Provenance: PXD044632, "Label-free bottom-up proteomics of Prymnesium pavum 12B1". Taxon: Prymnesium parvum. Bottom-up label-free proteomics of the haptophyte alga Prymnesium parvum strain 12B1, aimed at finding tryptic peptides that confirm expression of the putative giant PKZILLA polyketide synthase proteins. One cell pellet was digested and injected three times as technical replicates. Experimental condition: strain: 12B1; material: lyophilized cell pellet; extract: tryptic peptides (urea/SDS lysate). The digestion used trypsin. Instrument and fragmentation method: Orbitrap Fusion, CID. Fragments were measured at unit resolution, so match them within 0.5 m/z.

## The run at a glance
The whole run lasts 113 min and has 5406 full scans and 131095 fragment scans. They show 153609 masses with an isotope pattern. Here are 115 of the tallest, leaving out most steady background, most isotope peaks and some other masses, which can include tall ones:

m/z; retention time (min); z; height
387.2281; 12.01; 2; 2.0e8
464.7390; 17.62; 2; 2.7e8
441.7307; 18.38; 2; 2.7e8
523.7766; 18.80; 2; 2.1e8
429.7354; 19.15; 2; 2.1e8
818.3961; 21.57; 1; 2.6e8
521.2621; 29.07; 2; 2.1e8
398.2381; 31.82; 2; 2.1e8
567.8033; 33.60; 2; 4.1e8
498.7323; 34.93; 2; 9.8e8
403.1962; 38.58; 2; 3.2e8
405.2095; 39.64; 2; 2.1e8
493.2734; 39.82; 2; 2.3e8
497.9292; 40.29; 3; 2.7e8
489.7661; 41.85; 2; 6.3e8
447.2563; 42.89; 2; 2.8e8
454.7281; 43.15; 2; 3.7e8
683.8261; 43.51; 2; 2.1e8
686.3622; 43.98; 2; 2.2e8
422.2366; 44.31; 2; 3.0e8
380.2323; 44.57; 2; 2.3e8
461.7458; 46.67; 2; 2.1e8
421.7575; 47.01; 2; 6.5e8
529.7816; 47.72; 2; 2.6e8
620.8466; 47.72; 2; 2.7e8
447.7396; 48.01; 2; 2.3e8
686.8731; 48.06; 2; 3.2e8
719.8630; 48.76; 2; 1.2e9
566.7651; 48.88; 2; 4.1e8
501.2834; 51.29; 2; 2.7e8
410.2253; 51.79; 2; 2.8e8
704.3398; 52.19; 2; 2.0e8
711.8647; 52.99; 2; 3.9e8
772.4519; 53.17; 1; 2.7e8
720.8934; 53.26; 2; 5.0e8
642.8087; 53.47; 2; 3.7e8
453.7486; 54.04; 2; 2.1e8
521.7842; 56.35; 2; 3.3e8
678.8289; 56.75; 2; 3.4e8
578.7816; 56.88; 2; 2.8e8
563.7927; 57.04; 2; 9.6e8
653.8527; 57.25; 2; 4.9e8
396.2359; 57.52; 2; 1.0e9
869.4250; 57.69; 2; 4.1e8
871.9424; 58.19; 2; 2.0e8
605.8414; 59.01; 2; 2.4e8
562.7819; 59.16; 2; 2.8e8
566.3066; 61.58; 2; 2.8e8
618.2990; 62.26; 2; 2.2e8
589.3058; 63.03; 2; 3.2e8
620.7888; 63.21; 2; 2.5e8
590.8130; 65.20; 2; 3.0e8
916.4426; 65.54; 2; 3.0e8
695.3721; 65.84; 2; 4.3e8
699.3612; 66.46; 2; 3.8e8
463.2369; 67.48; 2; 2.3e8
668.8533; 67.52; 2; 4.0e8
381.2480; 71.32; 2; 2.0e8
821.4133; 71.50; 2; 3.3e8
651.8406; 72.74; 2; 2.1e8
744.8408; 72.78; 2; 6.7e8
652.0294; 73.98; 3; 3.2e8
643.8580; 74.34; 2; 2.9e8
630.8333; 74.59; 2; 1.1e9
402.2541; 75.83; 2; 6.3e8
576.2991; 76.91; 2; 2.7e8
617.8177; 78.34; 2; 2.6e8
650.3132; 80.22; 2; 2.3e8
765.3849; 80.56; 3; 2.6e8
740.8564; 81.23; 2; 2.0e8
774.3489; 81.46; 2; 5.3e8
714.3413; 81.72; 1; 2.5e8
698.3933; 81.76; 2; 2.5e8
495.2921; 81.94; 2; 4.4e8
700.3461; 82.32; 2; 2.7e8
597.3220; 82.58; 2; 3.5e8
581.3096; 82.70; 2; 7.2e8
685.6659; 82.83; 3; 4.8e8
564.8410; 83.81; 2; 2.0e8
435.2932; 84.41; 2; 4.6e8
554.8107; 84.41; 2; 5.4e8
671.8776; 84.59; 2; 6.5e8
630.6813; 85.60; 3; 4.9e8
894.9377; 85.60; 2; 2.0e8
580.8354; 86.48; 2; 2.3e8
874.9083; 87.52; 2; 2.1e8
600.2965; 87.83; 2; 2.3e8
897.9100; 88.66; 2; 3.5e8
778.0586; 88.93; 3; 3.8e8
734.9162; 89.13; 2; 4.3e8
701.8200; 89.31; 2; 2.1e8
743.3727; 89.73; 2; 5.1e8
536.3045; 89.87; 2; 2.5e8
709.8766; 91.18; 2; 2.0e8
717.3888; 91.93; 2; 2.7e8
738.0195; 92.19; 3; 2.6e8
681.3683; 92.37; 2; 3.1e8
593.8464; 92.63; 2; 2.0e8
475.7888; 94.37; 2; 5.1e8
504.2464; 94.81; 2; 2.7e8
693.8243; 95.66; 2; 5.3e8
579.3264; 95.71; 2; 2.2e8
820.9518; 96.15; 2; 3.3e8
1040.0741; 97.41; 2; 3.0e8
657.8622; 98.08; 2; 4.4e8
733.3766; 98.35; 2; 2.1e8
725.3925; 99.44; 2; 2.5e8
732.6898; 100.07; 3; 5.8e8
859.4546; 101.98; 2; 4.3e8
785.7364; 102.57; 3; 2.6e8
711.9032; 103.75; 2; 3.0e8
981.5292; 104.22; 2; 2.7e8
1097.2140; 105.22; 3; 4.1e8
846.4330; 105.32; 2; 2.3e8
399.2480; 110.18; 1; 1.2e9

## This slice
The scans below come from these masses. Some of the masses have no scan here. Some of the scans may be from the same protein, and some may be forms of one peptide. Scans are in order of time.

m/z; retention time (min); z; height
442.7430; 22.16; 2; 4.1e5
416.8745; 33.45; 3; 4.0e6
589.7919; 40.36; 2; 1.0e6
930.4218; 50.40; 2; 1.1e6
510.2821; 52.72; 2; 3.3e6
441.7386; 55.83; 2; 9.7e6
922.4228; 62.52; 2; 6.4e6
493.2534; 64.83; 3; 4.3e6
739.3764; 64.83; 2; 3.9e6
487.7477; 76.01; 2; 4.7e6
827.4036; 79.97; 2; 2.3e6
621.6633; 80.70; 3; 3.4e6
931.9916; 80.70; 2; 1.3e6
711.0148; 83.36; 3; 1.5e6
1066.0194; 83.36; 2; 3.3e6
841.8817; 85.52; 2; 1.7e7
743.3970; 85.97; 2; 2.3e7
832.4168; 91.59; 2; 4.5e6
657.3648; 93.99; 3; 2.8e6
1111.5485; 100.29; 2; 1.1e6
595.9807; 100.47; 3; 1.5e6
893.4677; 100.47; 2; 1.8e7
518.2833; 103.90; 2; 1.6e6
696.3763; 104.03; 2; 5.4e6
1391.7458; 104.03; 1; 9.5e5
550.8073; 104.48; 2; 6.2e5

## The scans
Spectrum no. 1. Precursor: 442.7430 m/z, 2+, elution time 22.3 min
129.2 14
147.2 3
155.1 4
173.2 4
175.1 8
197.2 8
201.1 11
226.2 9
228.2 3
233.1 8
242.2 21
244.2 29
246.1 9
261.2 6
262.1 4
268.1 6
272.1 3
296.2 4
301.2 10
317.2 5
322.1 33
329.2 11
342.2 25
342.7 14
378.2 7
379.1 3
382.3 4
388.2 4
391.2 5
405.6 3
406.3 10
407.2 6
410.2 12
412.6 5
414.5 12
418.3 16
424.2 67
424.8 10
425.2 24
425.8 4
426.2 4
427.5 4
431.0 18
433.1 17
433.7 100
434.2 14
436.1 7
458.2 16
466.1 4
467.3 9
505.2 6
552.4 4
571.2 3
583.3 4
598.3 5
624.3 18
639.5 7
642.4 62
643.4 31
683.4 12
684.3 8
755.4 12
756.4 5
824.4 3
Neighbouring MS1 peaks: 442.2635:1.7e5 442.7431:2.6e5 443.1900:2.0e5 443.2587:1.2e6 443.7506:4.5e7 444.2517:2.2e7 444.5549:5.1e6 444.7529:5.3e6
Annotated peaks: {"y1-18": 129.2, "y1": 147.2, "y2-18": 228.2, "b2": 242.2, "y2": 246.1, "b3-17": 296.2, "y6(2+)": 322.1, "b4-17": 410.2, "precursor-18(2+)": 433.7, "y4": 458.2, "b6": 639.5, "y6": 643.4}
Interpretation: QLANPDVK
How sure: 0.40
From: Leishmanolysin-like peptidase (AB1Y20_010391, A0AB34IPE6), if the peptide is right

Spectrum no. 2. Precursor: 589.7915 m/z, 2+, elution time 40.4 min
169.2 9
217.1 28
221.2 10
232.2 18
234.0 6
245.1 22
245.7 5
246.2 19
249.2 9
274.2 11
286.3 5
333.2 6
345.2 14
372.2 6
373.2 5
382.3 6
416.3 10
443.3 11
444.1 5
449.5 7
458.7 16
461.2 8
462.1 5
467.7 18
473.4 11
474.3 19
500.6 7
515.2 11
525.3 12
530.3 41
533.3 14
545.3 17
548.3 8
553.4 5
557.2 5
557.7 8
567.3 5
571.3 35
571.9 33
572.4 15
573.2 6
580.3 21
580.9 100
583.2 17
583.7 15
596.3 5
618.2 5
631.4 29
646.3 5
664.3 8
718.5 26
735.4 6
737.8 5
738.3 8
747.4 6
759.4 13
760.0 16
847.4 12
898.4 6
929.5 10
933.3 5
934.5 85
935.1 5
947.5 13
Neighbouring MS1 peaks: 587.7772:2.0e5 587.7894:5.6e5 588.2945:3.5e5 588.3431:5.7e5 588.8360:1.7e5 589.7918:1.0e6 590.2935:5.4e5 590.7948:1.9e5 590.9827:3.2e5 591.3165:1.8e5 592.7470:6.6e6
Annotated peaks: {"a2": 217.1, "y2": 232.2, "b2": 245.1, "y3": 345.2, "y4": 416.3, "b4-18": 443.3, "b4": 461.2, "y10(2+)": 467.7, "y5": 473.4, "y6": 530.3, "y11(2+)": 533.3, "b5": 548.3, "precursor-18(2+)": 580.9, "y7": 631.4, "y8": 718.5, "a8": 735.4, "y9": 847.4, "b10-18": 929.5, "y10": 934.5, "b10": 947.5}
Interpretation: LMSESTGGAIGR
How sure: 0.99
From: Uncharacterized protein (AB1Y20_009231, A0AB34K1I4)

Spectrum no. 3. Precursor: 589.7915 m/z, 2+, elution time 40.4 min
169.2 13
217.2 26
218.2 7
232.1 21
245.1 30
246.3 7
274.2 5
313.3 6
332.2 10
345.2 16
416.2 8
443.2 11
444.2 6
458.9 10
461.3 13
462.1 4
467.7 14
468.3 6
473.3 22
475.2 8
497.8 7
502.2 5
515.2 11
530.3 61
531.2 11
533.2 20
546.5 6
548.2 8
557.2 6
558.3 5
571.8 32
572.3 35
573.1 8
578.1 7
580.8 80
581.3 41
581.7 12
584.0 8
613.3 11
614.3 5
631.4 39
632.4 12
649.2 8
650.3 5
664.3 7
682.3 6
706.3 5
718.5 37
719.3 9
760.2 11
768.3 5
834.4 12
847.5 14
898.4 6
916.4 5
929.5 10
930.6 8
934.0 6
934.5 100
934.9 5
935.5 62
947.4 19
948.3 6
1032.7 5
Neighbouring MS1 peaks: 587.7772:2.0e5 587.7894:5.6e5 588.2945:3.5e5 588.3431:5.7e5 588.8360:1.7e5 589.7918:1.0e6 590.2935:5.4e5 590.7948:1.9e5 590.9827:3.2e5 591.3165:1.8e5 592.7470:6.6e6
The same precursor as scan 2 and at about the same time. The peaks in common include that scan's y5, y6, y7, y8, y9, y10, y10(2+) and y11(2+).
Annotated peaks: {"a2": 217.2, "y2": 232.1, "b2": 245.1, "b3": 332.2, "y3": 345.2, "y4": 416.2, "b4-18": 443.2, "y10-18(2+)": 458.9, "b4": 461.3, "b4 iso1": 462.1, "y10(2+)": 467.7, "y5": 473.3, "y6": 530.3, "y6 iso1": 531.2, "y11(2+)": 533.2, "b5": 548.2, "precursor-18(2+)": 580.8, "y7-18": 613.3, "y7": 631.4, "y7 iso1": 632.4, "b6": 649.2, "b7": 706.3, "y8": 718.5, "y8 iso1": 719.3, "b9": 834.4, "y9": 847.5, "y10-18": 916.4, "y10": 934.5, "b10": 947.4, "b10 iso1": 948.3}
Interpretation: LMSESTGGAIGR
How sure: 0.99
From: Uncharacterized protein (AB1Y20_009231, A0AB34K1I4)

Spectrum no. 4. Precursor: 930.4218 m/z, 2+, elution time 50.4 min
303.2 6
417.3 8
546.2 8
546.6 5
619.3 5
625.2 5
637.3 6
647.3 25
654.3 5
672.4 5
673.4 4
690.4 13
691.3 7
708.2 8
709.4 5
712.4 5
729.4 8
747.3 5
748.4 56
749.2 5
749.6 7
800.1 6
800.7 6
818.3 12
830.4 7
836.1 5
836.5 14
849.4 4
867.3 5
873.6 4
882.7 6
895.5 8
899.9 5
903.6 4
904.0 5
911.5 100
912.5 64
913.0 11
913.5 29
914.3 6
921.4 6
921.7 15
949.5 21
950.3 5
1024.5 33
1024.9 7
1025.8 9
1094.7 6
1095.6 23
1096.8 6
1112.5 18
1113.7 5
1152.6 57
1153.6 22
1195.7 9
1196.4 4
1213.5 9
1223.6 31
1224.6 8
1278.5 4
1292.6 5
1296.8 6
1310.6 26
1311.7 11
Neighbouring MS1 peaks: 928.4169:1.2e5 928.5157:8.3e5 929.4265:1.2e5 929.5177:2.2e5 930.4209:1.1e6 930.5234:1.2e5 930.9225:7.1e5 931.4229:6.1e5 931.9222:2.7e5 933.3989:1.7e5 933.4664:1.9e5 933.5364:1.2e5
Annotated peaks: {"y3": 303.2, "y4": 417.3, "y5": 546.2, "b6-18": 619.3, "b6": 637.3, "y6": 647.3, "b7-18": 690.4, "b7": 708.2, "b8-18": 747.3, "y7": 748.4, "y7 iso1": 749.2, "b9-18": 818.3, "y16(2+)": 830.4, "b9": 836.5, "y8": 911.5, "y8 iso1": 912.5, "precursor-18(2+)": 921.7, "b10": 949.5, "y9": 1024.5, "y10": 1095.6, "y10 iso1": 1096.8, "b11": 1112.5, "b11 iso1": 1113.7, "y11": 1152.6, "y11 iso1": 1153.6, "b12": 1213.5, "y12": 1223.6, "y12 iso1": 1224.6, "y13-18": 1292.6, "y13": 1310.6, "y13 iso1": 1311.7}
Interpretation: AEM[+15.9949]TTSAGAIYTTENAGR
How sure: 0.99
From: Photosynthesis system II assembly factor Ycf48/Hcf136-like domain-containing protein (AB1Y20_020750, A0AB34K0B2)

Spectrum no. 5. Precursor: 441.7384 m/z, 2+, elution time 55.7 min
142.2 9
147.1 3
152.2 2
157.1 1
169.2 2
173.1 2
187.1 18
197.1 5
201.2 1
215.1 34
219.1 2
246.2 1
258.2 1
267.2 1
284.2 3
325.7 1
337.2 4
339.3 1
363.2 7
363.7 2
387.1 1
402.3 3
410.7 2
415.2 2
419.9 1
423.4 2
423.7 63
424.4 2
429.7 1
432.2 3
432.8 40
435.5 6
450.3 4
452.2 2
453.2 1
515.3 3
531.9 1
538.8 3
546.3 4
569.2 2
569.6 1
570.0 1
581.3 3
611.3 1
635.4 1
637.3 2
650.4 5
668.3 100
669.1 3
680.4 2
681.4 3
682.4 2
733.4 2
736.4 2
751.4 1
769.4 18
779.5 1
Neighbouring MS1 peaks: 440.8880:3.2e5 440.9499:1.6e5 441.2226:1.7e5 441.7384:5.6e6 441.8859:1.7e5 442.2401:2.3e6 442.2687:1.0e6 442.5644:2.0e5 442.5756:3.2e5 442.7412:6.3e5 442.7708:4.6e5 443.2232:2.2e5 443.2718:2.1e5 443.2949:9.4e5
Annotated peaks: {"y1": 147.1, "a2": 187.1, "b2-18": 197.1, "b2": 215.1, "b3-18": 284.2, "precursor-18(2+)": 432.8, "y4": 450.3, "y5": 581.3, "y6-18": 650.4, "y6": 668.3, "y6 iso1": 669.1, "y7": 769.4}
Interpretation: ITSMGFVK
How sure: 0.99
From: Photosynthesis system II assembly factor Ycf48/Hcf136-like domain-containing protein (AB1Y20_020750, A0AB34K0B2)

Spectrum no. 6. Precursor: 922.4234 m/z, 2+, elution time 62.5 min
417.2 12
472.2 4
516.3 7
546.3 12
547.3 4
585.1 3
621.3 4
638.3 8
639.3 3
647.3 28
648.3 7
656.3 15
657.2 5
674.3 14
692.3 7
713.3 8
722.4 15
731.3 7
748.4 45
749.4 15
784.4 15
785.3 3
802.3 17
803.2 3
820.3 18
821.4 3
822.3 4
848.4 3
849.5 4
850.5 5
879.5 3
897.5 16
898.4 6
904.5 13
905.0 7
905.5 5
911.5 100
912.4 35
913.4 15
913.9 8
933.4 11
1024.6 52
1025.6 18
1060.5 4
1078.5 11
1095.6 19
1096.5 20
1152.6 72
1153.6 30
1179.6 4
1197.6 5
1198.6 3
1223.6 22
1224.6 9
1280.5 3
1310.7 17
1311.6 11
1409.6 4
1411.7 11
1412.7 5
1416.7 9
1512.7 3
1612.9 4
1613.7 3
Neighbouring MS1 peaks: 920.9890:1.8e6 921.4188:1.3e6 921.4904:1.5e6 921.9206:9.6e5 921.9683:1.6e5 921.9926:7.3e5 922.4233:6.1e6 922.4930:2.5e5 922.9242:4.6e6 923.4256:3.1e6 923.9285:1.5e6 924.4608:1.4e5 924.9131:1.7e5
Against scan 4, the neutral mass is about 16.00 Da lighter. Shared peaks include that scan's y6, y7, y8, y9, y10, y11, y12 and y13. Moved by the same mass: scan 4's b6 to 621.3, b7 to 692.3, b9 to 820.3, b10 to 933.4, b11 to 1096.5.
Annotated peaks: {"y4": 417.2, "b5-18": 516.3, "y5": 546.3, "y5 iso1": 547.3, "b6": 621.3, "y6": 647.3, "y6 iso1": 648.3, "y13(2+)": 656.3, "b7-18": 674.3, "b7": 692.3, "y7": 748.4, "b9-18": 802.3, "b9-18 iso1": 803.2, "b9": 820.3, "b9 iso1": 821.4, "y16(2+)": 822.3, "y8": 911.5, "y8 iso1": 912.4, "b10": 933.4, "y9": 1024.6, "y9 iso1": 1025.6, "b11-18 or y10-17": 1078.5, "y10": 1095.6, "b11": 1096.5, "y11": 1152.6, "y11 iso1": 1153.6, "b12-18": 1179.6, "b12": 1197.6, "b12 iso1": 1198.6, "y12": 1223.6, "y12 iso1": 1224.6, "y13": 1310.7, "y13 iso1": 1311.6, "b14-18": 1409.6, "y14": 1411.7, "y14 iso1": 1412.7, "y15": 1512.7, "b16": 1612.9, "b16 iso1": 1613.7}
Interpretation: AEMTTSAGAIYTTENAGR
How sure: 0.99
From: Photosynthesis system II assembly factor Ycf48/Hcf136-like domain-containing protein (AB1Y20_020750, A0AB34K0B2)

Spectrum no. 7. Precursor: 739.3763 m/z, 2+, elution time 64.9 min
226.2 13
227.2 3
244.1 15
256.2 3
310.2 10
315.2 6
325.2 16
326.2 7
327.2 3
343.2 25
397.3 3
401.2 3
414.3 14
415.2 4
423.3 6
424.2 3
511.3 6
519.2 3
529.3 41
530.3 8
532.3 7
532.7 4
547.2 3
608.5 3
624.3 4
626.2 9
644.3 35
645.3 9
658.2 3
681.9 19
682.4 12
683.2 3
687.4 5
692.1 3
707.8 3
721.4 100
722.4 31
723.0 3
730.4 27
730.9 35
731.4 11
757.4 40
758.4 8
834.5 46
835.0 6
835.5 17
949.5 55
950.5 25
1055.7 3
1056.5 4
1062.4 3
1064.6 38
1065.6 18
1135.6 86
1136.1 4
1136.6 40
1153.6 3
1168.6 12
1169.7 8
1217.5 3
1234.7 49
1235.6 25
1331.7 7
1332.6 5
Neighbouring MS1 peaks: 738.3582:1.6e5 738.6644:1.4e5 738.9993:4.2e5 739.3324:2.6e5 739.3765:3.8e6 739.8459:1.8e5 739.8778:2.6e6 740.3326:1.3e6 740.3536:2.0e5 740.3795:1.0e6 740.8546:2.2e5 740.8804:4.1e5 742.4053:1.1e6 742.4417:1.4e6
Annotated peaks: {"b2-18": 226.2, "b2": 244.1, "y2": 310.2, "a3": 315.2, "b3-18": 325.2, "b3": 343.2, "b4-17": 397.3, "b4": 414.3, "b4 iso1": 415.2, "y3": 423.3, "b5-18": 511.3, "b5": 529.3, "b5 iso1": 530.3, "y5": 624.3, "b6-18": 626.2, "b6": 644.3, "b6 iso1": 645.3, "y12(2+)": 681.9, "y6": 721.4, "y6 iso1": 722.4, "precursor-18(2+)": 730.4, "b7": 757.4, "b7 iso1": 758.4, "y7": 834.5, "y8": 949.5, "y8 iso1": 950.5, "b10": 1055.7, "y9": 1064.6, "y9 iso1": 1065.6, "y10": 1135.6, "b11": 1168.6, "b11 iso1": 1169.7, "y11": 1234.7, "y11 iso1": 1235.6, "b12": 1331.7, "b12 iso1": 1332.6}
Interpretation: DKVADDLPSNLYK
How sure: 0.99
From: Photosynthesis system II assembly factor Ycf48/Hcf136-like domain-containing protein (AB1Y20_020750, A0AB34K0B2)

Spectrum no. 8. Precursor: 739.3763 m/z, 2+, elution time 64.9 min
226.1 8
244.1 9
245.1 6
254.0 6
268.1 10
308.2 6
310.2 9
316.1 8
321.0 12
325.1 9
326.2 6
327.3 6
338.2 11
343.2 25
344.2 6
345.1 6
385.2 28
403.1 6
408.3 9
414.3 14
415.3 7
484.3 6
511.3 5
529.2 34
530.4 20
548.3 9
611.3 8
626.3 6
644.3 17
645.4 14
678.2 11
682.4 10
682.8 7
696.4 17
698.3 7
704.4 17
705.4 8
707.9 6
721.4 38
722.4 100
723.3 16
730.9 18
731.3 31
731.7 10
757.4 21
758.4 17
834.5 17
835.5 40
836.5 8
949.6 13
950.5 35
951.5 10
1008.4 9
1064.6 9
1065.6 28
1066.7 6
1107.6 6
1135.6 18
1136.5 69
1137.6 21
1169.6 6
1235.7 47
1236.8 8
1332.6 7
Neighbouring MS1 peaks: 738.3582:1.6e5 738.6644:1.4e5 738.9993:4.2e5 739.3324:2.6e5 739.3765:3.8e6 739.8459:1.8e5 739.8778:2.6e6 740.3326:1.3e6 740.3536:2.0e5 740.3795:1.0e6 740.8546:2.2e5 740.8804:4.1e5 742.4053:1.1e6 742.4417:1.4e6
Same precursor as scan 7 and at about the same time. Shared peaks include scan 7's b6, b7, y2, y6, y7, y8, y9 and y10.
Annotated peaks: {"b2-18": 226.1, "b2": 244.1, "y2": 310.2, "b3-18": 325.1, "b3": 343.2, "b4": 414.3, "b5-18": 511.3, "b5": 529.2, "b6-18": 626.3, "b6": 644.3, "y6-17": 704.4, "y6-17 iso1": 705.4, "y6": 721.4, "precursor-17(2+)": 731.3, "b7": 757.4, "y7": 834.5, "y8": 949.6, "y9": 1064.6, "y10": 1135.6}
Interpretation: DKVADDLPSNLYK
How sure: 0.99
From: Photosynthesis system II assembly factor Ycf48/Hcf136-like domain-containing protein (AB1Y20_020750, A0AB34K0B2)

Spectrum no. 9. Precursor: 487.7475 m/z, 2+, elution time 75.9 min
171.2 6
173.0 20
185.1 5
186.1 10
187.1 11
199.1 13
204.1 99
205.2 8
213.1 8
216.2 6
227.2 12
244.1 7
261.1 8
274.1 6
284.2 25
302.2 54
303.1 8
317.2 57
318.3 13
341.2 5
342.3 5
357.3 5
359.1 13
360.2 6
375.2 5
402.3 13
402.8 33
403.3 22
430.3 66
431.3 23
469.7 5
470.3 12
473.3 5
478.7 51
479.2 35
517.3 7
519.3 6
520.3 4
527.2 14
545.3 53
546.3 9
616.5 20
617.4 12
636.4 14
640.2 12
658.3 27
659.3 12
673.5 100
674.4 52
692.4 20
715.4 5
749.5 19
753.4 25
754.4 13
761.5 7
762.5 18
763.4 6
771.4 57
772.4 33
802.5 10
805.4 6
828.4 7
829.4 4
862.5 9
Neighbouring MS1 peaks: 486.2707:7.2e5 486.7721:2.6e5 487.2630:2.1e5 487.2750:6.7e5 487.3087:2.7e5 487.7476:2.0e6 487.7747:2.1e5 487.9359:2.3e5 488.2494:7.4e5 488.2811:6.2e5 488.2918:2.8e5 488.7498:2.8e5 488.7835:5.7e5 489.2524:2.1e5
Annotated peaks: {"b2": 173.0, "y2-18": 186.1, "y2-17": 187.1, "y2": 204.1, "a3": 274.1, "b3-18": 284.2, "b3": 302.2, "y3": 317.2, "b4-18": 341.2, "b4": 359.1, "y4": 430.3, "y4 iso1": 431.3, "precursor-18(2+)": 478.7, "a5": 517.3, "b5-18": 527.2, "b5": 545.3, "b5 iso1": 546.3, "y5": 616.5, "b6": 658.3, "b6 iso1": 659.3, "y6": 673.5, "y6 iso1": 674.4, "b7-18": 753.4, "b7-18 iso1": 754.4, "b7": 771.4, "b7 iso1": 772.4, "y7": 802.5, "b8": 828.4, "b8 iso1": 829.4}
Interpretation: DGEGWIIGK
How sure: 0.99
From: Photosynthesis system II assembly factor Ycf48/Hcf136-like domain-containing protein (AB1Y20_020750, A0AB34K0B2)

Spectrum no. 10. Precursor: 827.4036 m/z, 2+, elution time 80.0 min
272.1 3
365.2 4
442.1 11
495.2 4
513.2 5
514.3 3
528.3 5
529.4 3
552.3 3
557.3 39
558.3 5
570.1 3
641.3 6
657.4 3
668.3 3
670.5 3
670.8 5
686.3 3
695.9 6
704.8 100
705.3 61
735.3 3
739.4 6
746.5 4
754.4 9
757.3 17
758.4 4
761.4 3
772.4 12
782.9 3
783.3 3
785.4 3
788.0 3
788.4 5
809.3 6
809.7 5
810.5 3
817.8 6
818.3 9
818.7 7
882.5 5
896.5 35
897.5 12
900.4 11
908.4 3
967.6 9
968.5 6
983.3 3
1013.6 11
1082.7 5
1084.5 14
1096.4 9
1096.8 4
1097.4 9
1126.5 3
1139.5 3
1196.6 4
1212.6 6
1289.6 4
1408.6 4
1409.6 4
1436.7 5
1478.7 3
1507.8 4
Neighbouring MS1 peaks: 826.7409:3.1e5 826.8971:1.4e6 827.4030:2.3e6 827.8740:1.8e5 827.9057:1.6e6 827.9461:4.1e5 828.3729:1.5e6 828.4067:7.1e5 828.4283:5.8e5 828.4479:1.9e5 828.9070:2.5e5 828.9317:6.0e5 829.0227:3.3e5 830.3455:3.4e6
Annotated peaks: {"y3": 365.2, "b4": 442.1, "y4": 528.3, "b5-18": 552.3, "b5": 570.1, "b6": 641.3, "y5": 657.4, "y11(2+)": 670.8, "y12(2+)": 735.3, "b7": 754.4, "y6": 772.4, "precursor-18(2+)": 818.3, "y7": 900.4, "y8": 1013.6, "y9": 1084.5, "b10": 1126.5, "y10": 1212.6, "b11": 1289.6, "a12": 1408.6, "b12": 1436.7, "b13": 1507.8}
Interpretation: ALEQQALQDEYFAK
How sure: 0.99
From: Citrate synthase (AB1Y20_012085, A0AB34IQS7)

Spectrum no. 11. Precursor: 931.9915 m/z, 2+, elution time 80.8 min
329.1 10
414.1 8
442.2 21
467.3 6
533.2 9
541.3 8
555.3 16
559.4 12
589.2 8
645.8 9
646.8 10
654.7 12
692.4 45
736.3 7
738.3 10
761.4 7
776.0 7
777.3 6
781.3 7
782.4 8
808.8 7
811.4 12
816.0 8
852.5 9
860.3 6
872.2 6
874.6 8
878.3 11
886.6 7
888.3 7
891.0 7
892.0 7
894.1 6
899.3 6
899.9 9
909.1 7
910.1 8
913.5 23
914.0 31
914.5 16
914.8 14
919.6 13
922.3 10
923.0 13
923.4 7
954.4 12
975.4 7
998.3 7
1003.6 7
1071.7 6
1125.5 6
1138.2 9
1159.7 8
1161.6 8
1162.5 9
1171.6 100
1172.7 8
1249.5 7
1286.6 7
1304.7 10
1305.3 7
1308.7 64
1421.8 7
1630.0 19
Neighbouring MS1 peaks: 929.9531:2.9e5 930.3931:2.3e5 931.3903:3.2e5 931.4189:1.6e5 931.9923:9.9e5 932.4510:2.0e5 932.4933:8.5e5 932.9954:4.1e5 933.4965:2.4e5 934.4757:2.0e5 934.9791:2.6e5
Annotated peaks: {"b3": 329.1, "a4": 414.1, "b4": 442.2, "y5-18": 541.3, "b5": 555.3, "y5": 559.4, "y12-18(2+)": 645.8, "y12(2+)": 654.7, "b6": 692.4, "y7": 761.4, "y16(2+)": 874.6, "precursor-18(2+)": 923.0, "b9": 1003.6, "y11": 1171.6, "y11 iso1": 1172.7, "b12-18": 1286.6, "b12": 1304.7, "y12": 1308.7, "y13": 1421.8, "b15": 1630.0}
Interpretation: DVNLIHPVDVTTPVESK
How sure: 0.99
From: 3-hydroxyacyl-CoA dehydrogenase NAD binding domain-containing protein (AB1Y20_008036, A0AB34IWP0)

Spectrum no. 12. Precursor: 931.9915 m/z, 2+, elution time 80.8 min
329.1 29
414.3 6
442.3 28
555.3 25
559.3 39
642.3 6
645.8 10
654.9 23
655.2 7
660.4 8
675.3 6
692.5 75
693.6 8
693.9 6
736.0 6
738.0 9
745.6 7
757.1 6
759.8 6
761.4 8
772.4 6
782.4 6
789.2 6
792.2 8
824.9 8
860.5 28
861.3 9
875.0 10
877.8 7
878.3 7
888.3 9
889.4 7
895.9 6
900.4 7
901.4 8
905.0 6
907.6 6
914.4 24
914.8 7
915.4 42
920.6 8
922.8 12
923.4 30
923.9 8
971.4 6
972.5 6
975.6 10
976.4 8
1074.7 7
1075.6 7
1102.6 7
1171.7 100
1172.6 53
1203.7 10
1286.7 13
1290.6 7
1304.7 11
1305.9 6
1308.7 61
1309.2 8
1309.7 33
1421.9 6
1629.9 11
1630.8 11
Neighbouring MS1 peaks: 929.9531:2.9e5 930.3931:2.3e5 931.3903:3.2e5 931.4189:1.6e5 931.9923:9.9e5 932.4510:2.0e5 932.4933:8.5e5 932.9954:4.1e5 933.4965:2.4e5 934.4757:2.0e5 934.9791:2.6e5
The same precursor as scan 11 and at about the same time. The peaks in common include scan 11's b12, b15, y5, y7, y11, y12, y12(2+) and y13.
Annotated peaks: {"b3": 329.1, "a4": 414.3, "b4": 442.3, "b5": 555.3, "y5": 559.3, "y6-18": 642.3, "y12(2+)": 654.9, "y6": 660.4, "b6-17": 675.3, "b6": 692.5, "b6 iso1": 693.6, "y7": 761.4, "b7-17": 772.4, "y15(2+)": 824.9, "y8": 860.5, "y8 iso1": 861.3, "precursor-18(2+)": 923.4, "y9": 975.6, "b10": 1102.6, "y11": 1171.7, "y11 iso1": 1172.6, "b11": 1203.7, "b12-18": 1286.7, "b12": 1304.7, "y12": 1308.7, "y13": 1421.9, "b15": 1629.9, "b15 iso1": 1630.8}
Interpretation: DVNLIHPVDVTTPVESK
How sure: 0.99
From: 3-hydroxyacyl-CoA dehydrogenase NAD binding domain-containing protein (AB1Y20_008036, A0AB34IWP0)

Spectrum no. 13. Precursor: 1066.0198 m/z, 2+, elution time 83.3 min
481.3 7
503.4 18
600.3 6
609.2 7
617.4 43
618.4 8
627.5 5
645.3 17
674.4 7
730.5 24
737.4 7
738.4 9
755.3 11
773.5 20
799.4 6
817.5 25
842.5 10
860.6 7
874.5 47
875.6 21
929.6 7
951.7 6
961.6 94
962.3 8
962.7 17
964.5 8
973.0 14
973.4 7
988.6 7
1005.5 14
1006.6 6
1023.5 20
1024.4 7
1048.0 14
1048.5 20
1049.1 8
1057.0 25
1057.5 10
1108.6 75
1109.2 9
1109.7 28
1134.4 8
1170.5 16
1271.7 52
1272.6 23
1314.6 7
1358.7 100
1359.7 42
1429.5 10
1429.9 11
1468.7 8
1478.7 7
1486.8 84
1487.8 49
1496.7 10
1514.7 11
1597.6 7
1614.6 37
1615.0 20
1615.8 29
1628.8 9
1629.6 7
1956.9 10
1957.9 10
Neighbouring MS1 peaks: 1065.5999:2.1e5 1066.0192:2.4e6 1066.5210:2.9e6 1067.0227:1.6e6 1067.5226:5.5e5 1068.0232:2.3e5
Annotated peaks: {"y4": 503.4, "y5-17": 600.3, "y5": 617.4, "y5 iso1": 618.4, "b7": 645.3, "a8": 674.4, "y6": 730.5, "b9-18": 755.3, "b9": 773.5, "y7": 817.5, "b10-18": 842.5, "b10": 860.6, "y8": 874.5, "y8 iso1": 875.6, "y18(2+)": 929.6, "y9": 961.6, "y19(2+)": 973.0, "b11-18": 1005.5, "b11": 1023.5, "b11 iso1": 1024.4, "precursor-18(2+)": 1057.0, "y10": 1108.6, "b12": 1170.5, "y11": 1271.7, "y11 iso1": 1272.6, "b14": 1314.6, "y12": 1358.7, "y12 iso1": 1359.7, "y13": 1429.9, "y14-18": 1468.7, "y14": 1486.8, "y14 iso1": 1487.8, "b16-18": 1496.7, "b16": 1514.7, "y15": 1615.0, "b17": 1628.8, "b20": 1956.9, "b20 iso1": 1957.9}
Interpretation: VSSSGVQGASYFSGSINSIQR
How sure: 0.99
From: Photosynthesis system II assembly factor Ycf48/Hcf136-like domain-containing protein (AB1Y20_020750, A0AB34K0B2)

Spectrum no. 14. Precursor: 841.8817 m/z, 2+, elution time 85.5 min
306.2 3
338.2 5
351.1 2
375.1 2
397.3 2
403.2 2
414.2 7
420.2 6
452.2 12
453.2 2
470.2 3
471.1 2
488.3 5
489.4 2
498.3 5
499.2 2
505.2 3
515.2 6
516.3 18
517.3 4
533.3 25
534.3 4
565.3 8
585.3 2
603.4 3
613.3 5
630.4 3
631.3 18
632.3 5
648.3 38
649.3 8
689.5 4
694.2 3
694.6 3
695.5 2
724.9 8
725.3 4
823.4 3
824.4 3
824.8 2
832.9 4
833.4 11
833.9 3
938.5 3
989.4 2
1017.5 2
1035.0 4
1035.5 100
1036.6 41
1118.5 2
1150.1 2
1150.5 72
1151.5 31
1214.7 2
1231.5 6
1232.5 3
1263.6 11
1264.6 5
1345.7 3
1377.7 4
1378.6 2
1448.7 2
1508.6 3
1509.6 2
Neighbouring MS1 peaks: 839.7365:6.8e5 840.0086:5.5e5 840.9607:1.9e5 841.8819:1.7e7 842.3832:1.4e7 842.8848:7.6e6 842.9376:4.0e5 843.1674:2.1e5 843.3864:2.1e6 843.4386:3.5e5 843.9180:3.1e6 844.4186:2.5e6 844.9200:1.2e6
Annotated peaks: {"b3": 306.2, "y2": 338.2, "b4-17": 403.2, "b4": 420.2, "y3": 452.2, "y3 iso1": 453.2, "b5-18": 515.2, "b5-17": 516.3, "b5-17 iso1": 517.3, "b5": 533.3, "b5 iso1": 534.3, "y4": 565.3, "b6-18": 630.4, "b6-17": 631.3, "b6": 648.3, "b6 iso1": 649.3, "y11(2+)": 689.5, "y5": 694.2, "y12(2+)": 724.9, "y6": 823.4, "precursor-18(2+)": 832.9, "y7": 938.5, "b9": 989.4, "y8-18": 1017.5, "y8": 1035.5, "y8 iso1": 1036.6, "b10": 1118.5, "y9": 1150.5, "y9 iso1": 1151.5, "b11": 1231.5, "b11 iso1": 1232.5, "y10": 1263.6, "y10 iso1": 1264.6, "b12": 1345.7, "y11": 1377.7, "y11 iso1": 1378.6, "b13": 1508.6, "b13 iso1": 1509.6}
Interpretation: SFANLDPDEEINYR
How sure: 0.99
From: Photosynthesis system II assembly factor Ycf48/Hcf136-like domain-containing protein (AB1Y20_020750, A0AB34K0B2)

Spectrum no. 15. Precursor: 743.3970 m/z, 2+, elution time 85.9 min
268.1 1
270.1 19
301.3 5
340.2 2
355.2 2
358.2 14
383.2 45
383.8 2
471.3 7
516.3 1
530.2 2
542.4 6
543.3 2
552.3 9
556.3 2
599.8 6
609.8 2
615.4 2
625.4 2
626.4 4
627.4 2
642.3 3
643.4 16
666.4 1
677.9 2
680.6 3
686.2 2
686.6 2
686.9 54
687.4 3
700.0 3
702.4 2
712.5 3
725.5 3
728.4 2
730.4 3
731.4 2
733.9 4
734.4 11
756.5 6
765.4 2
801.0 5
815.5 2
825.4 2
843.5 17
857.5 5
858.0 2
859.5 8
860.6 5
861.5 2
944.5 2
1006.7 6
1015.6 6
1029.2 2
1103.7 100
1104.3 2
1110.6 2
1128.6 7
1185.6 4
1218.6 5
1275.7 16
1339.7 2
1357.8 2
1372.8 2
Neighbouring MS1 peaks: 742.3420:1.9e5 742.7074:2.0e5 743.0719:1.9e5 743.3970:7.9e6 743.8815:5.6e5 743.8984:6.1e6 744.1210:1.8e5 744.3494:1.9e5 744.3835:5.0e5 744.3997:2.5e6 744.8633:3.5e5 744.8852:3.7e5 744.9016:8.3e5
Annotated peaks: {"y3": 301.3, "a4": 355.2, "y4": 358.2, "b4": 383.2, "y5": 471.3, "y6": 542.4, "y6 iso1": 543.3, "y11(2+)": 552.3, "a6": 615.4, "y7 or b6": 643.4, "y14-18(2+)": 677.9, "y14(2+)": 686.9, "a7": 702.4, "b7-18": 712.5, "b7": 730.4, "b7 iso1": 731.4, "precursor-18(2+)": 734.4, "y8": 756.5, "y9": 843.5, "b9": 944.5, "y10": 1006.7, "b10": 1015.6, "y11": 1103.7, "b11-18": 1110.6, "b11": 1128.6, "b12": 1185.6, "y12": 1218.6, "y13": 1275.7, "b14": 1339.7}
Interpretation: LPGDPYSITALGPGK
How sure: 0.99
From: Photosynthesis system II assembly factor Ycf48/Hcf136-like domain-containing protein (AB1Y20_020750, A0AB34K0B2)

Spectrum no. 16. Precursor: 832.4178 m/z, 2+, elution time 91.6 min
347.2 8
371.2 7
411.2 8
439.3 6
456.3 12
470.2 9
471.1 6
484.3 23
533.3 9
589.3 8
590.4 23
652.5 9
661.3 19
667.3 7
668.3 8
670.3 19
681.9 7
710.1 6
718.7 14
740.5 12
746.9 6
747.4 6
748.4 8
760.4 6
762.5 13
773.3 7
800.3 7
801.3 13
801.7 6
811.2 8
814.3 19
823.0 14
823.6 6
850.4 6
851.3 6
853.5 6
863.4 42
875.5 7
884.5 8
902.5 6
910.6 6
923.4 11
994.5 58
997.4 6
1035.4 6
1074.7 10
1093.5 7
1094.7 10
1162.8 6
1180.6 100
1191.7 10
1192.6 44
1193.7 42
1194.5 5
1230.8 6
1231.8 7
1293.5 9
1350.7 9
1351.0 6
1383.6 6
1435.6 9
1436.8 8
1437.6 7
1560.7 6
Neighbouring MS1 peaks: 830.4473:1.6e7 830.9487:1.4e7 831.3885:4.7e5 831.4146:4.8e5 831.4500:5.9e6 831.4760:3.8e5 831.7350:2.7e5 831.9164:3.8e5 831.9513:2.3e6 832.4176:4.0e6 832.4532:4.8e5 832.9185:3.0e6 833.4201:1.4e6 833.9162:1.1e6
Annotated peaks: {"y3": 347.2, "b4": 371.2, "a5": 456.3, "b5": 484.3, "y5": 533.3, "y6": 590.4, "y7": 661.3, "b6": 670.3, "y14(2+)": 740.5, "y8": 762.5, "b7": 801.3, "precursor-18(2+)": 823.6, "y9": 863.4, "b8-18": 884.5, "b8": 902.5, "y10": 994.5, "y11": 1180.6, "y12": 1293.5, "y13": 1350.7}
Interpretation: LAEGLWMTTAGGEISK
How sure: 0.99
From: Photosynthesis system II assembly factor Ycf48/Hcf136-like domain-containing protein (AB1Y20_020750, A0AB34K0B2)

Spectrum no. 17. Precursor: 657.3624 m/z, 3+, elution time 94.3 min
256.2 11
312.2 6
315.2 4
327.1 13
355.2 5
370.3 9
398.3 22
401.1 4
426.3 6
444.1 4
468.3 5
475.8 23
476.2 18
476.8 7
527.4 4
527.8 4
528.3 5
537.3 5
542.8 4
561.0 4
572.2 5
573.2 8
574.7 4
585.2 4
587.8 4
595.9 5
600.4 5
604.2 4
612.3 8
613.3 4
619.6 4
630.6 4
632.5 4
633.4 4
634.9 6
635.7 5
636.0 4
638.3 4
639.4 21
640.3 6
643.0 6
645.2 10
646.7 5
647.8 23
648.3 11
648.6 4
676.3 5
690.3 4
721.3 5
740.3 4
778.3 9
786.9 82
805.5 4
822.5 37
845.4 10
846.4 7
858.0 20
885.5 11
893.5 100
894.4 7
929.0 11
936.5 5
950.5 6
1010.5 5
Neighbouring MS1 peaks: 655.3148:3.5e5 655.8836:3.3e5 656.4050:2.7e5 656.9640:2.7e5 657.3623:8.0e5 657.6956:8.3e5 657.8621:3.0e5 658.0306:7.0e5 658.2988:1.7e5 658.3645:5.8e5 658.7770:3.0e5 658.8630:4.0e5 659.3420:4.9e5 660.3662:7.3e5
Annotated peaks: {"b3": 256.2, "b4": 327.1, "a5": 370.3, "b5": 398.3, "y5": 537.3, "y16-18(2+) or y16-17(2+)": 778.3, "y16(2+)": 786.9, "y17(2+)": 822.5, "y18(2+)": 858.0, "y19(2+)": 893.5, "y20(2+)": 929.0, "y10": 936.5}
Interpretation: LAAAAPAELLLADAAAPHGAR
How sure: 0.90
From: Gamma-glutamyltransferase (AB1Y20_014070, A0AB34IIN1)

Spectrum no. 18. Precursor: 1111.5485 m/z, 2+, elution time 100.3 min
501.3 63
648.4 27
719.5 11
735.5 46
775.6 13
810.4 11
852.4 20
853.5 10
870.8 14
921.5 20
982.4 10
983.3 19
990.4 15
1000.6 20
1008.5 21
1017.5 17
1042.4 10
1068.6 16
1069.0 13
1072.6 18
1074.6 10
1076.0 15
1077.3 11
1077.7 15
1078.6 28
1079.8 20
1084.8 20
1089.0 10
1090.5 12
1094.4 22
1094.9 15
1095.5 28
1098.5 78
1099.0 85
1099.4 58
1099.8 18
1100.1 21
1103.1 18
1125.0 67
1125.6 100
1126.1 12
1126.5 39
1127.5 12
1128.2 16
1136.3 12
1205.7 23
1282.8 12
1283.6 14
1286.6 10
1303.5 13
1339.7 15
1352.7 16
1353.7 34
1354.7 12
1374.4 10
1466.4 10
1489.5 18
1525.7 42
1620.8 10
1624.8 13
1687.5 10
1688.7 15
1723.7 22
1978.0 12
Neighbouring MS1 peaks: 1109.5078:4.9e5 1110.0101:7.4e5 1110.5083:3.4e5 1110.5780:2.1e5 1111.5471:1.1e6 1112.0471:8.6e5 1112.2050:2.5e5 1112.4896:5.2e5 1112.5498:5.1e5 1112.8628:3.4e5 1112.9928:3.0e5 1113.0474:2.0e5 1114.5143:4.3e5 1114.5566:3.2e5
Annotated peaks: {"y7": 775.6, "b10-18": 852.4, "b10-18 iso1": 853.5, "y20(2+)": 983.3, "y9": 990.4, "b11": 1017.5, "y21(2+)": 1076.0, "y10": 1077.7, "y11": 1205.7, "y12": 1352.7}
Interpretation: AWAVGGGGTIFQSTNGGQTWVK
How sure: 0.90
From: Photosynthesis system II assembly factor Ycf48/Hcf136-like domain-containing protein (AB1Y20_020750, A0AB34K0B2)

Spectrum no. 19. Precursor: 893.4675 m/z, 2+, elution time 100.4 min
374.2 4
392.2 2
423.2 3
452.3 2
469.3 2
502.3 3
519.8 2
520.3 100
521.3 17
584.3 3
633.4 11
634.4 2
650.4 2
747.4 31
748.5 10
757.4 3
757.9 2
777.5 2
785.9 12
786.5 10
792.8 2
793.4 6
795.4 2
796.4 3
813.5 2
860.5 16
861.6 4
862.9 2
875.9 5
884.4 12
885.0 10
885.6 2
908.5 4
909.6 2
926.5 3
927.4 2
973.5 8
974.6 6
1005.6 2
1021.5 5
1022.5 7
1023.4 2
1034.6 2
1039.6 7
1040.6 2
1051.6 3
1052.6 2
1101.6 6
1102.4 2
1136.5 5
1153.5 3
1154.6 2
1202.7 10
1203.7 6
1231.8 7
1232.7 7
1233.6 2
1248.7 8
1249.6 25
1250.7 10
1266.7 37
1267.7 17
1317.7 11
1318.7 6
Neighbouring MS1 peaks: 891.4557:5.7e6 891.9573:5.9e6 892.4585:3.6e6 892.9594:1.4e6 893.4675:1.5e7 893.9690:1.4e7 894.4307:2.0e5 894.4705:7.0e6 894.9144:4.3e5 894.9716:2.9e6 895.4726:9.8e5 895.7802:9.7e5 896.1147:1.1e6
Annotated peaks: {"y3": 423.2, "b5-17": 452.3, "b5": 469.3, "y4-18": 502.3, "y4": 520.3, "y4 iso1": 521.3, "b6": 584.3, "y5": 633.4, "y5 iso1": 634.4, "y6": 747.4, "y6 iso1": 748.5, "y14(2+)": 785.9, "b8-18": 795.4, "b8-17": 796.4, "b8": 813.5, "y7": 860.5, "y7 iso1": 861.6, "precursor-18(2+)": 884.4, "b9-18": 908.5, "b9": 926.5, "b9 iso1": 927.4, "y8": 973.5, "y8 iso1": 974.6, "b10-18": 1021.5, "b10-17": 1022.5, "b10-17 iso1": 1023.4, "b10": 1039.6, "b10 iso1": 1040.6, "y9": 1101.6, "b11-17": 1136.5, "b11": 1153.5, "b11 iso1": 1154.6, "y10": 1202.7, "y10 iso1": 1203.7, "b12-18": 1248.7, "b12-17": 1249.6, "b12-17 iso1": 1250.7, "b12": 1266.7, "b12 iso1": 1267.7, "y11": 1317.7, "y11 iso1": 1318.7}
Interpretation: TNGPVDTQLINIPFEK
How sure: 0.99
From: Photosynthesis system II assembly factor Ycf48/Hcf136-like domain-containing protein (AB1Y20_020750, A0AB34K0B2)

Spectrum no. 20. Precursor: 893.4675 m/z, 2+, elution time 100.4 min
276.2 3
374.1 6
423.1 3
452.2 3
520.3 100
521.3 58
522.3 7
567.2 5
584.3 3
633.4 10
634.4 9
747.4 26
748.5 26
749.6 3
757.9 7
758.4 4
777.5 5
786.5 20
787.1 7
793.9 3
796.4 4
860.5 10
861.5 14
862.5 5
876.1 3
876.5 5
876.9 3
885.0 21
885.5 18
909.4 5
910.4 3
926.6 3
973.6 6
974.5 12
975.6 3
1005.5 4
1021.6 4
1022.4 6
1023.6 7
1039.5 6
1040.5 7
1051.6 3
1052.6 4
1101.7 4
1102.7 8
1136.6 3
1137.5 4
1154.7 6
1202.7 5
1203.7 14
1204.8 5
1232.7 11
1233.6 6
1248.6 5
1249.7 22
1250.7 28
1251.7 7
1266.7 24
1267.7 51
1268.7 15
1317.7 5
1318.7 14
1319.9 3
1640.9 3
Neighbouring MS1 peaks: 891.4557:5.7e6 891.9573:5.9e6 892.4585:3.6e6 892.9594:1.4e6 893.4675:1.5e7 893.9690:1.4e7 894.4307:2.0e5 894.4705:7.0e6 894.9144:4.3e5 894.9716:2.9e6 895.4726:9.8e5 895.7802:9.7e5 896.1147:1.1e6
Same precursor as scan 19 and at about the same time. The peaks in common include scan 19's y4, y5, y6, y7, y8, y9, y10 and y11.
Annotated peaks: {"y2": 276.2, "b5-17": 452.2, "y4": 520.3, "b6-17": 567.2, "b6": 584.3, "y5": 633.4, "y6": 747.4, "b8-17": 796.4, "y7": 860.5, "b9-17": 909.4, "b9-17 iso1": 910.4, "b9": 926.6, "y8": 973.6, "b10-18": 1021.6, "b10": 1039.5, "y9": 1101.7, "b11-17": 1136.6, "y10": 1202.7, "b12-18": 1248.6, "b12-17": 1249.7, "b12": 1266.7, "y11": 1317.7}
Interpretation: TNGPVDTQLINIPFEK
How sure: 0.99
From: Photosynthesis system II assembly factor Ycf48/Hcf136-like domain-containing protein (AB1Y20_020750, A0AB34K0B2)

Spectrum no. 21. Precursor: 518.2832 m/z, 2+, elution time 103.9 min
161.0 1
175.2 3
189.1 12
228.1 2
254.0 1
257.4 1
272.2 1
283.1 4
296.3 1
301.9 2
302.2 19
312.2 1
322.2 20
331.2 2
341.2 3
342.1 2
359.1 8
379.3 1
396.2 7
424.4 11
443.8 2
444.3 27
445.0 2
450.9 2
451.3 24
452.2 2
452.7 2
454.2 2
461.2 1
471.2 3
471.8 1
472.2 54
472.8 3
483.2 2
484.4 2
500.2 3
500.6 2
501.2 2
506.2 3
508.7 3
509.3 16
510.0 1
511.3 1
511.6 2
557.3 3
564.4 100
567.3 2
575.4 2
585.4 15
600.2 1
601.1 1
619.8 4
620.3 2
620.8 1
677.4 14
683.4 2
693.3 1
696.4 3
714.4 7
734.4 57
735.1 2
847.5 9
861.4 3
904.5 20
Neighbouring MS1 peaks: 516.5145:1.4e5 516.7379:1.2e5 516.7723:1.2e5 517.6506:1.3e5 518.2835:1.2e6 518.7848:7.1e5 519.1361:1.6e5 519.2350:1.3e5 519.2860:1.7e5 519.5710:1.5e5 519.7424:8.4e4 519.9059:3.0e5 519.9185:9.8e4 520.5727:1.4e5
Annotated peaks: {"y1": 175.2, "b2": 189.1, "b3": 302.2, "y2": 322.2, "a4": 331.2, "b4-18": 341.2, "b4": 359.1, "y7(2+)": 424.4, "y8-18(2+)": 443.8, "y3": 451.3, "y3 iso1": 452.2, "b5-18": 454.2, "b5": 472.2, "precursor-18(2+)": 509.3, "a6": 557.3, "y4": 564.4, "b6-18": 567.3, "b6": 585.4, "y5": 677.4, "b7-18": 696.4, "b7": 714.4, "y6": 734.4, "y7": 847.5, "b8": 861.4, "y8": 904.5}
Interpretation: MGLGILEFR
How sure: 0.99
From: 3-hydroxyacyl-CoA dehydrogenase NAD binding domain-containing protein (AB1Y20_008036, A0AB34IWP0)

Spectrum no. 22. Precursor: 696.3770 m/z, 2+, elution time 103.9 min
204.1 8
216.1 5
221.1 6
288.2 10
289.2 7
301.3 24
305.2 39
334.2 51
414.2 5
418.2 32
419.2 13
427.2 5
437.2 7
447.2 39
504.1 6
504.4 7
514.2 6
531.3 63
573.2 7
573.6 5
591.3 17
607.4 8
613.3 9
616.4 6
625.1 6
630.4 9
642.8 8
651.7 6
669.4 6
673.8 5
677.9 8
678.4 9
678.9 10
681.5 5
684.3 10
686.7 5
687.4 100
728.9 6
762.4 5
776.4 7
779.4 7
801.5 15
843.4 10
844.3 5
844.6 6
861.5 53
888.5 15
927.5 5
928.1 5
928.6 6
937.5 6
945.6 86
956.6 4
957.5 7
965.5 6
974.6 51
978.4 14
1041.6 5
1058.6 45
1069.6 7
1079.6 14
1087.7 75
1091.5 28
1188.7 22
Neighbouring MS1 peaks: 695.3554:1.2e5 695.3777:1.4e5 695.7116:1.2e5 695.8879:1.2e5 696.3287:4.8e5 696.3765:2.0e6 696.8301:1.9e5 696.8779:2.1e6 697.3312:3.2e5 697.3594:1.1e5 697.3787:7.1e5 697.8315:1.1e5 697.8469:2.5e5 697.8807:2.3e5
Annotated peaks: {"y2": 204.1, "b2": 221.1, "y3-17": 288.2, "y3": 305.2, "b3": 334.2, "y4": 418.2, "b4": 447.2, "b5": 504.4, "y5-17": 514.2, "y5": 531.3, "b6-18": 573.2, "b6": 591.3, "y6-17": 613.3, "y6": 630.4, "y7-18": 669.4, "b8": 762.4, "y8": 801.5, "b9-18": 843.4, "b9-18 iso1": 844.3, "b9": 861.5, "y9": 888.5, "y10-18": 927.5, "y10-17": 928.6, "y10": 945.6, "b10-18": 956.6, "b10-17": 957.5, "b10": 974.6, "y11-17": 1041.6, "y11": 1058.6, "b11-18": 1069.6, "b11": 1087.7, "b12": 1188.7}
Interpretation: GYILGSNGVLLTNA
How sure: 0.99
From: Photosynthesis system II assembly factor Ycf48/Hcf136-like domain-containing protein (AB1Y20_020750, A0AB34K0B2)

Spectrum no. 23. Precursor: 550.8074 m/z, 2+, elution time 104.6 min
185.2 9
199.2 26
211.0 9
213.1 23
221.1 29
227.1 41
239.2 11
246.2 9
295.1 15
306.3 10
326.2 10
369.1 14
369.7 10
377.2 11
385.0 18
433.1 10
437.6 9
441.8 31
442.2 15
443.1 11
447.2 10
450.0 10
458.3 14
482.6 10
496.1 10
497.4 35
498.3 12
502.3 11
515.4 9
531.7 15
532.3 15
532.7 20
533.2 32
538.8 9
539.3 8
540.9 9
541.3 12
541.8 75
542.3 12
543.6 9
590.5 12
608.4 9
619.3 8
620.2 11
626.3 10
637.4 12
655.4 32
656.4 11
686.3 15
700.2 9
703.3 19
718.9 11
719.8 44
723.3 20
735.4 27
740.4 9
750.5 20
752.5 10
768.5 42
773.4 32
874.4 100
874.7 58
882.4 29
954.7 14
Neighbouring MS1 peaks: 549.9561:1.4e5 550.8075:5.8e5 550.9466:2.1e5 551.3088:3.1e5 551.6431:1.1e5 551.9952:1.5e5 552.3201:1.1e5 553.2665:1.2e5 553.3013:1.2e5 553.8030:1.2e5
Annotated peaks: {"a2": 199.2, "b2": 227.1, "precursor-18(2+)": 541.8, "y5": 626.3, "b6": 750.5, "y6": 773.4, "y7": 874.4, "b8": 954.7}
Interpretation: LITFFQGFK
How sure: 0.70
From: Citrate synthase (AB1Y20_012085, A0AB34IQS7), if the peptide is right

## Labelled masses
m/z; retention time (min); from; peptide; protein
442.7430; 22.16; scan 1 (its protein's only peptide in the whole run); QLANPDVK (only a guess); Leishmanolysin-like peptidase (A0AB34IPE6), if the peptide is right (rests on one peptide)
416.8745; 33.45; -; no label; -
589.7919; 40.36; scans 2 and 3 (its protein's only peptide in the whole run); LMSESTGGAIGR; Uncharacterized protein (A0AB34K1I4) (rests on one peptide)
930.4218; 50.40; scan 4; AEM[+15.9949]TTSAGAIYTTENAGR; Photosynthesis system II assembly factor Ycf48/Hcf136-like domain-containing protein (A0AB34K0B2)
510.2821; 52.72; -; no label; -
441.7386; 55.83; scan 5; ITSMGFVK; Photosynthesis system II assembly factor Ycf48/Hcf136-like domain-containing protein (A0AB34K0B2)
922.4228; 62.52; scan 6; AEMTTSAGAIYTTENAGR; Photosynthesis system II assembly factor Ycf48/Hcf136-like domain-containing protein (A0AB34K0B2)
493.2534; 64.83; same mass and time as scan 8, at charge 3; DKVADDLPSNLYK; Photosynthesis system II assembly factor Ycf48/Hcf136-like domain-containing protein (A0AB34K0B2)
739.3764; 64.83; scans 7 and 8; DKVADDLPSNLYK; Photosynthesis system II assembly factor Ycf48/Hcf136-like domain-containing protein (A0AB34K0B2)
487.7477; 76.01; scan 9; DGEGWIIGK; Photosynthesis system II assembly factor Ycf48/Hcf136-like domain-containing protein (A0AB34K0B2)
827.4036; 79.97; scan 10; ALEQQALQDEYFAK; Citrate synthase (A0AB34IQS7)
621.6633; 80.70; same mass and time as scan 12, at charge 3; DVNLIHPVDVTTPVESK; 3-hydroxyacyl-CoA dehydrogenase NAD binding domain-containing protein (A0AB34IWP0)
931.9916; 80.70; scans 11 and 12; DVNLIHPVDVTTPVESK; 3-hydroxyacyl-CoA dehydrogenase NAD binding domain-containing protein (A0AB34IWP0)
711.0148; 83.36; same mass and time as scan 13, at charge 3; VSSSGVQGASYFSGSINSIQR; Photosynthesis system II assembly factor Ycf48/Hcf136-like domain-containing protein (A0AB34K0B2)
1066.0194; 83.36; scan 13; VSSSGVQGASYFSGSINSIQR; Photosynthesis system II assembly factor Ycf48/Hcf136-like domain-containing protein (A0AB34K0B2)
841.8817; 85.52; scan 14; SFANLDPDEEINYR; Photosynthesis system II assembly factor Ycf48/Hcf136-like domain-containing protein (A0AB34K0B2)
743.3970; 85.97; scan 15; LPGDPYSITALGPGK; Photosynthesis system II assembly factor Ycf48/Hcf136-like domain-containing protein (A0AB34K0B2)
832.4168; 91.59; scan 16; LAEGLWMTTAGGEISK; Photosynthesis system II assembly factor Ycf48/Hcf136-like domain-containing protein (A0AB34K0B2)
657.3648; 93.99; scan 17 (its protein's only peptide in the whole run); LAAAAPAELLLADAAAPHGAR; Gamma-glutamyltransferase (A0AB34IIN1) (rests on one peptide)
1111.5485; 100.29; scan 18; AWAVGGGGTIFQSTNGGQTWVK; Photosynthesis system II assembly factor Ycf48/Hcf136-like domain-containing protein (A0AB34K0B2)
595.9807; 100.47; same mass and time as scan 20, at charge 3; TNGPVDTQLINIPFEK; Photosynthesis system II assembly factor Ycf48/Hcf136-like domain-containing protein (A0AB34K0B2)
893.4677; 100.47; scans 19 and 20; TNGPVDTQLINIPFEK; Photosynthesis system II assembly factor Ycf48/Hcf136-like domain-containing protein (A0AB34K0B2)
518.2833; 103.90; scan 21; MGLGILEFR; 3-hydroxyacyl-CoA dehydrogenase NAD binding domain-containing protein (A0AB34IWP0)
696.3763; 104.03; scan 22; GYILGSNGVLLTNA; Photosynthesis system II assembly factor Ycf48/Hcf136-like domain-containing protein (A0AB34K0B2)
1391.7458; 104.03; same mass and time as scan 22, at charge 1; GYILGSNGVLLTNA; Photosynthesis system II assembly factor Ycf48/Hcf136-like domain-containing protein (A0AB34K0B2)
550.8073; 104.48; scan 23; LITFFQGFK (uncertain); Citrate synthase (A0AB34IQS7), if the peptide is right

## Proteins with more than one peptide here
- Scans 4, 5, 6, 7, 8, 9, 13, 14, 15, 16, 18, 19, 20 and 22: 11 peptides of Photosynthesis system II assembly factor Ycf48/Hcf136-like domain-containing protein (AB1Y20_020750, A0AB34K0B2). These scans cover residues 115-128, 136-144, 167-199, 216-236, 273-280, 283-314, 335-369 and 377-390 of its 390 residues.
- Scans 11, 12 and 21: 2 peptides of 3-hydroxyacyl-CoA dehydrogenase NAD binding domain-containing protein (AB1Y20_008036, A0AB34IWP0). These scans cover residues 463-488 of its 495 residues.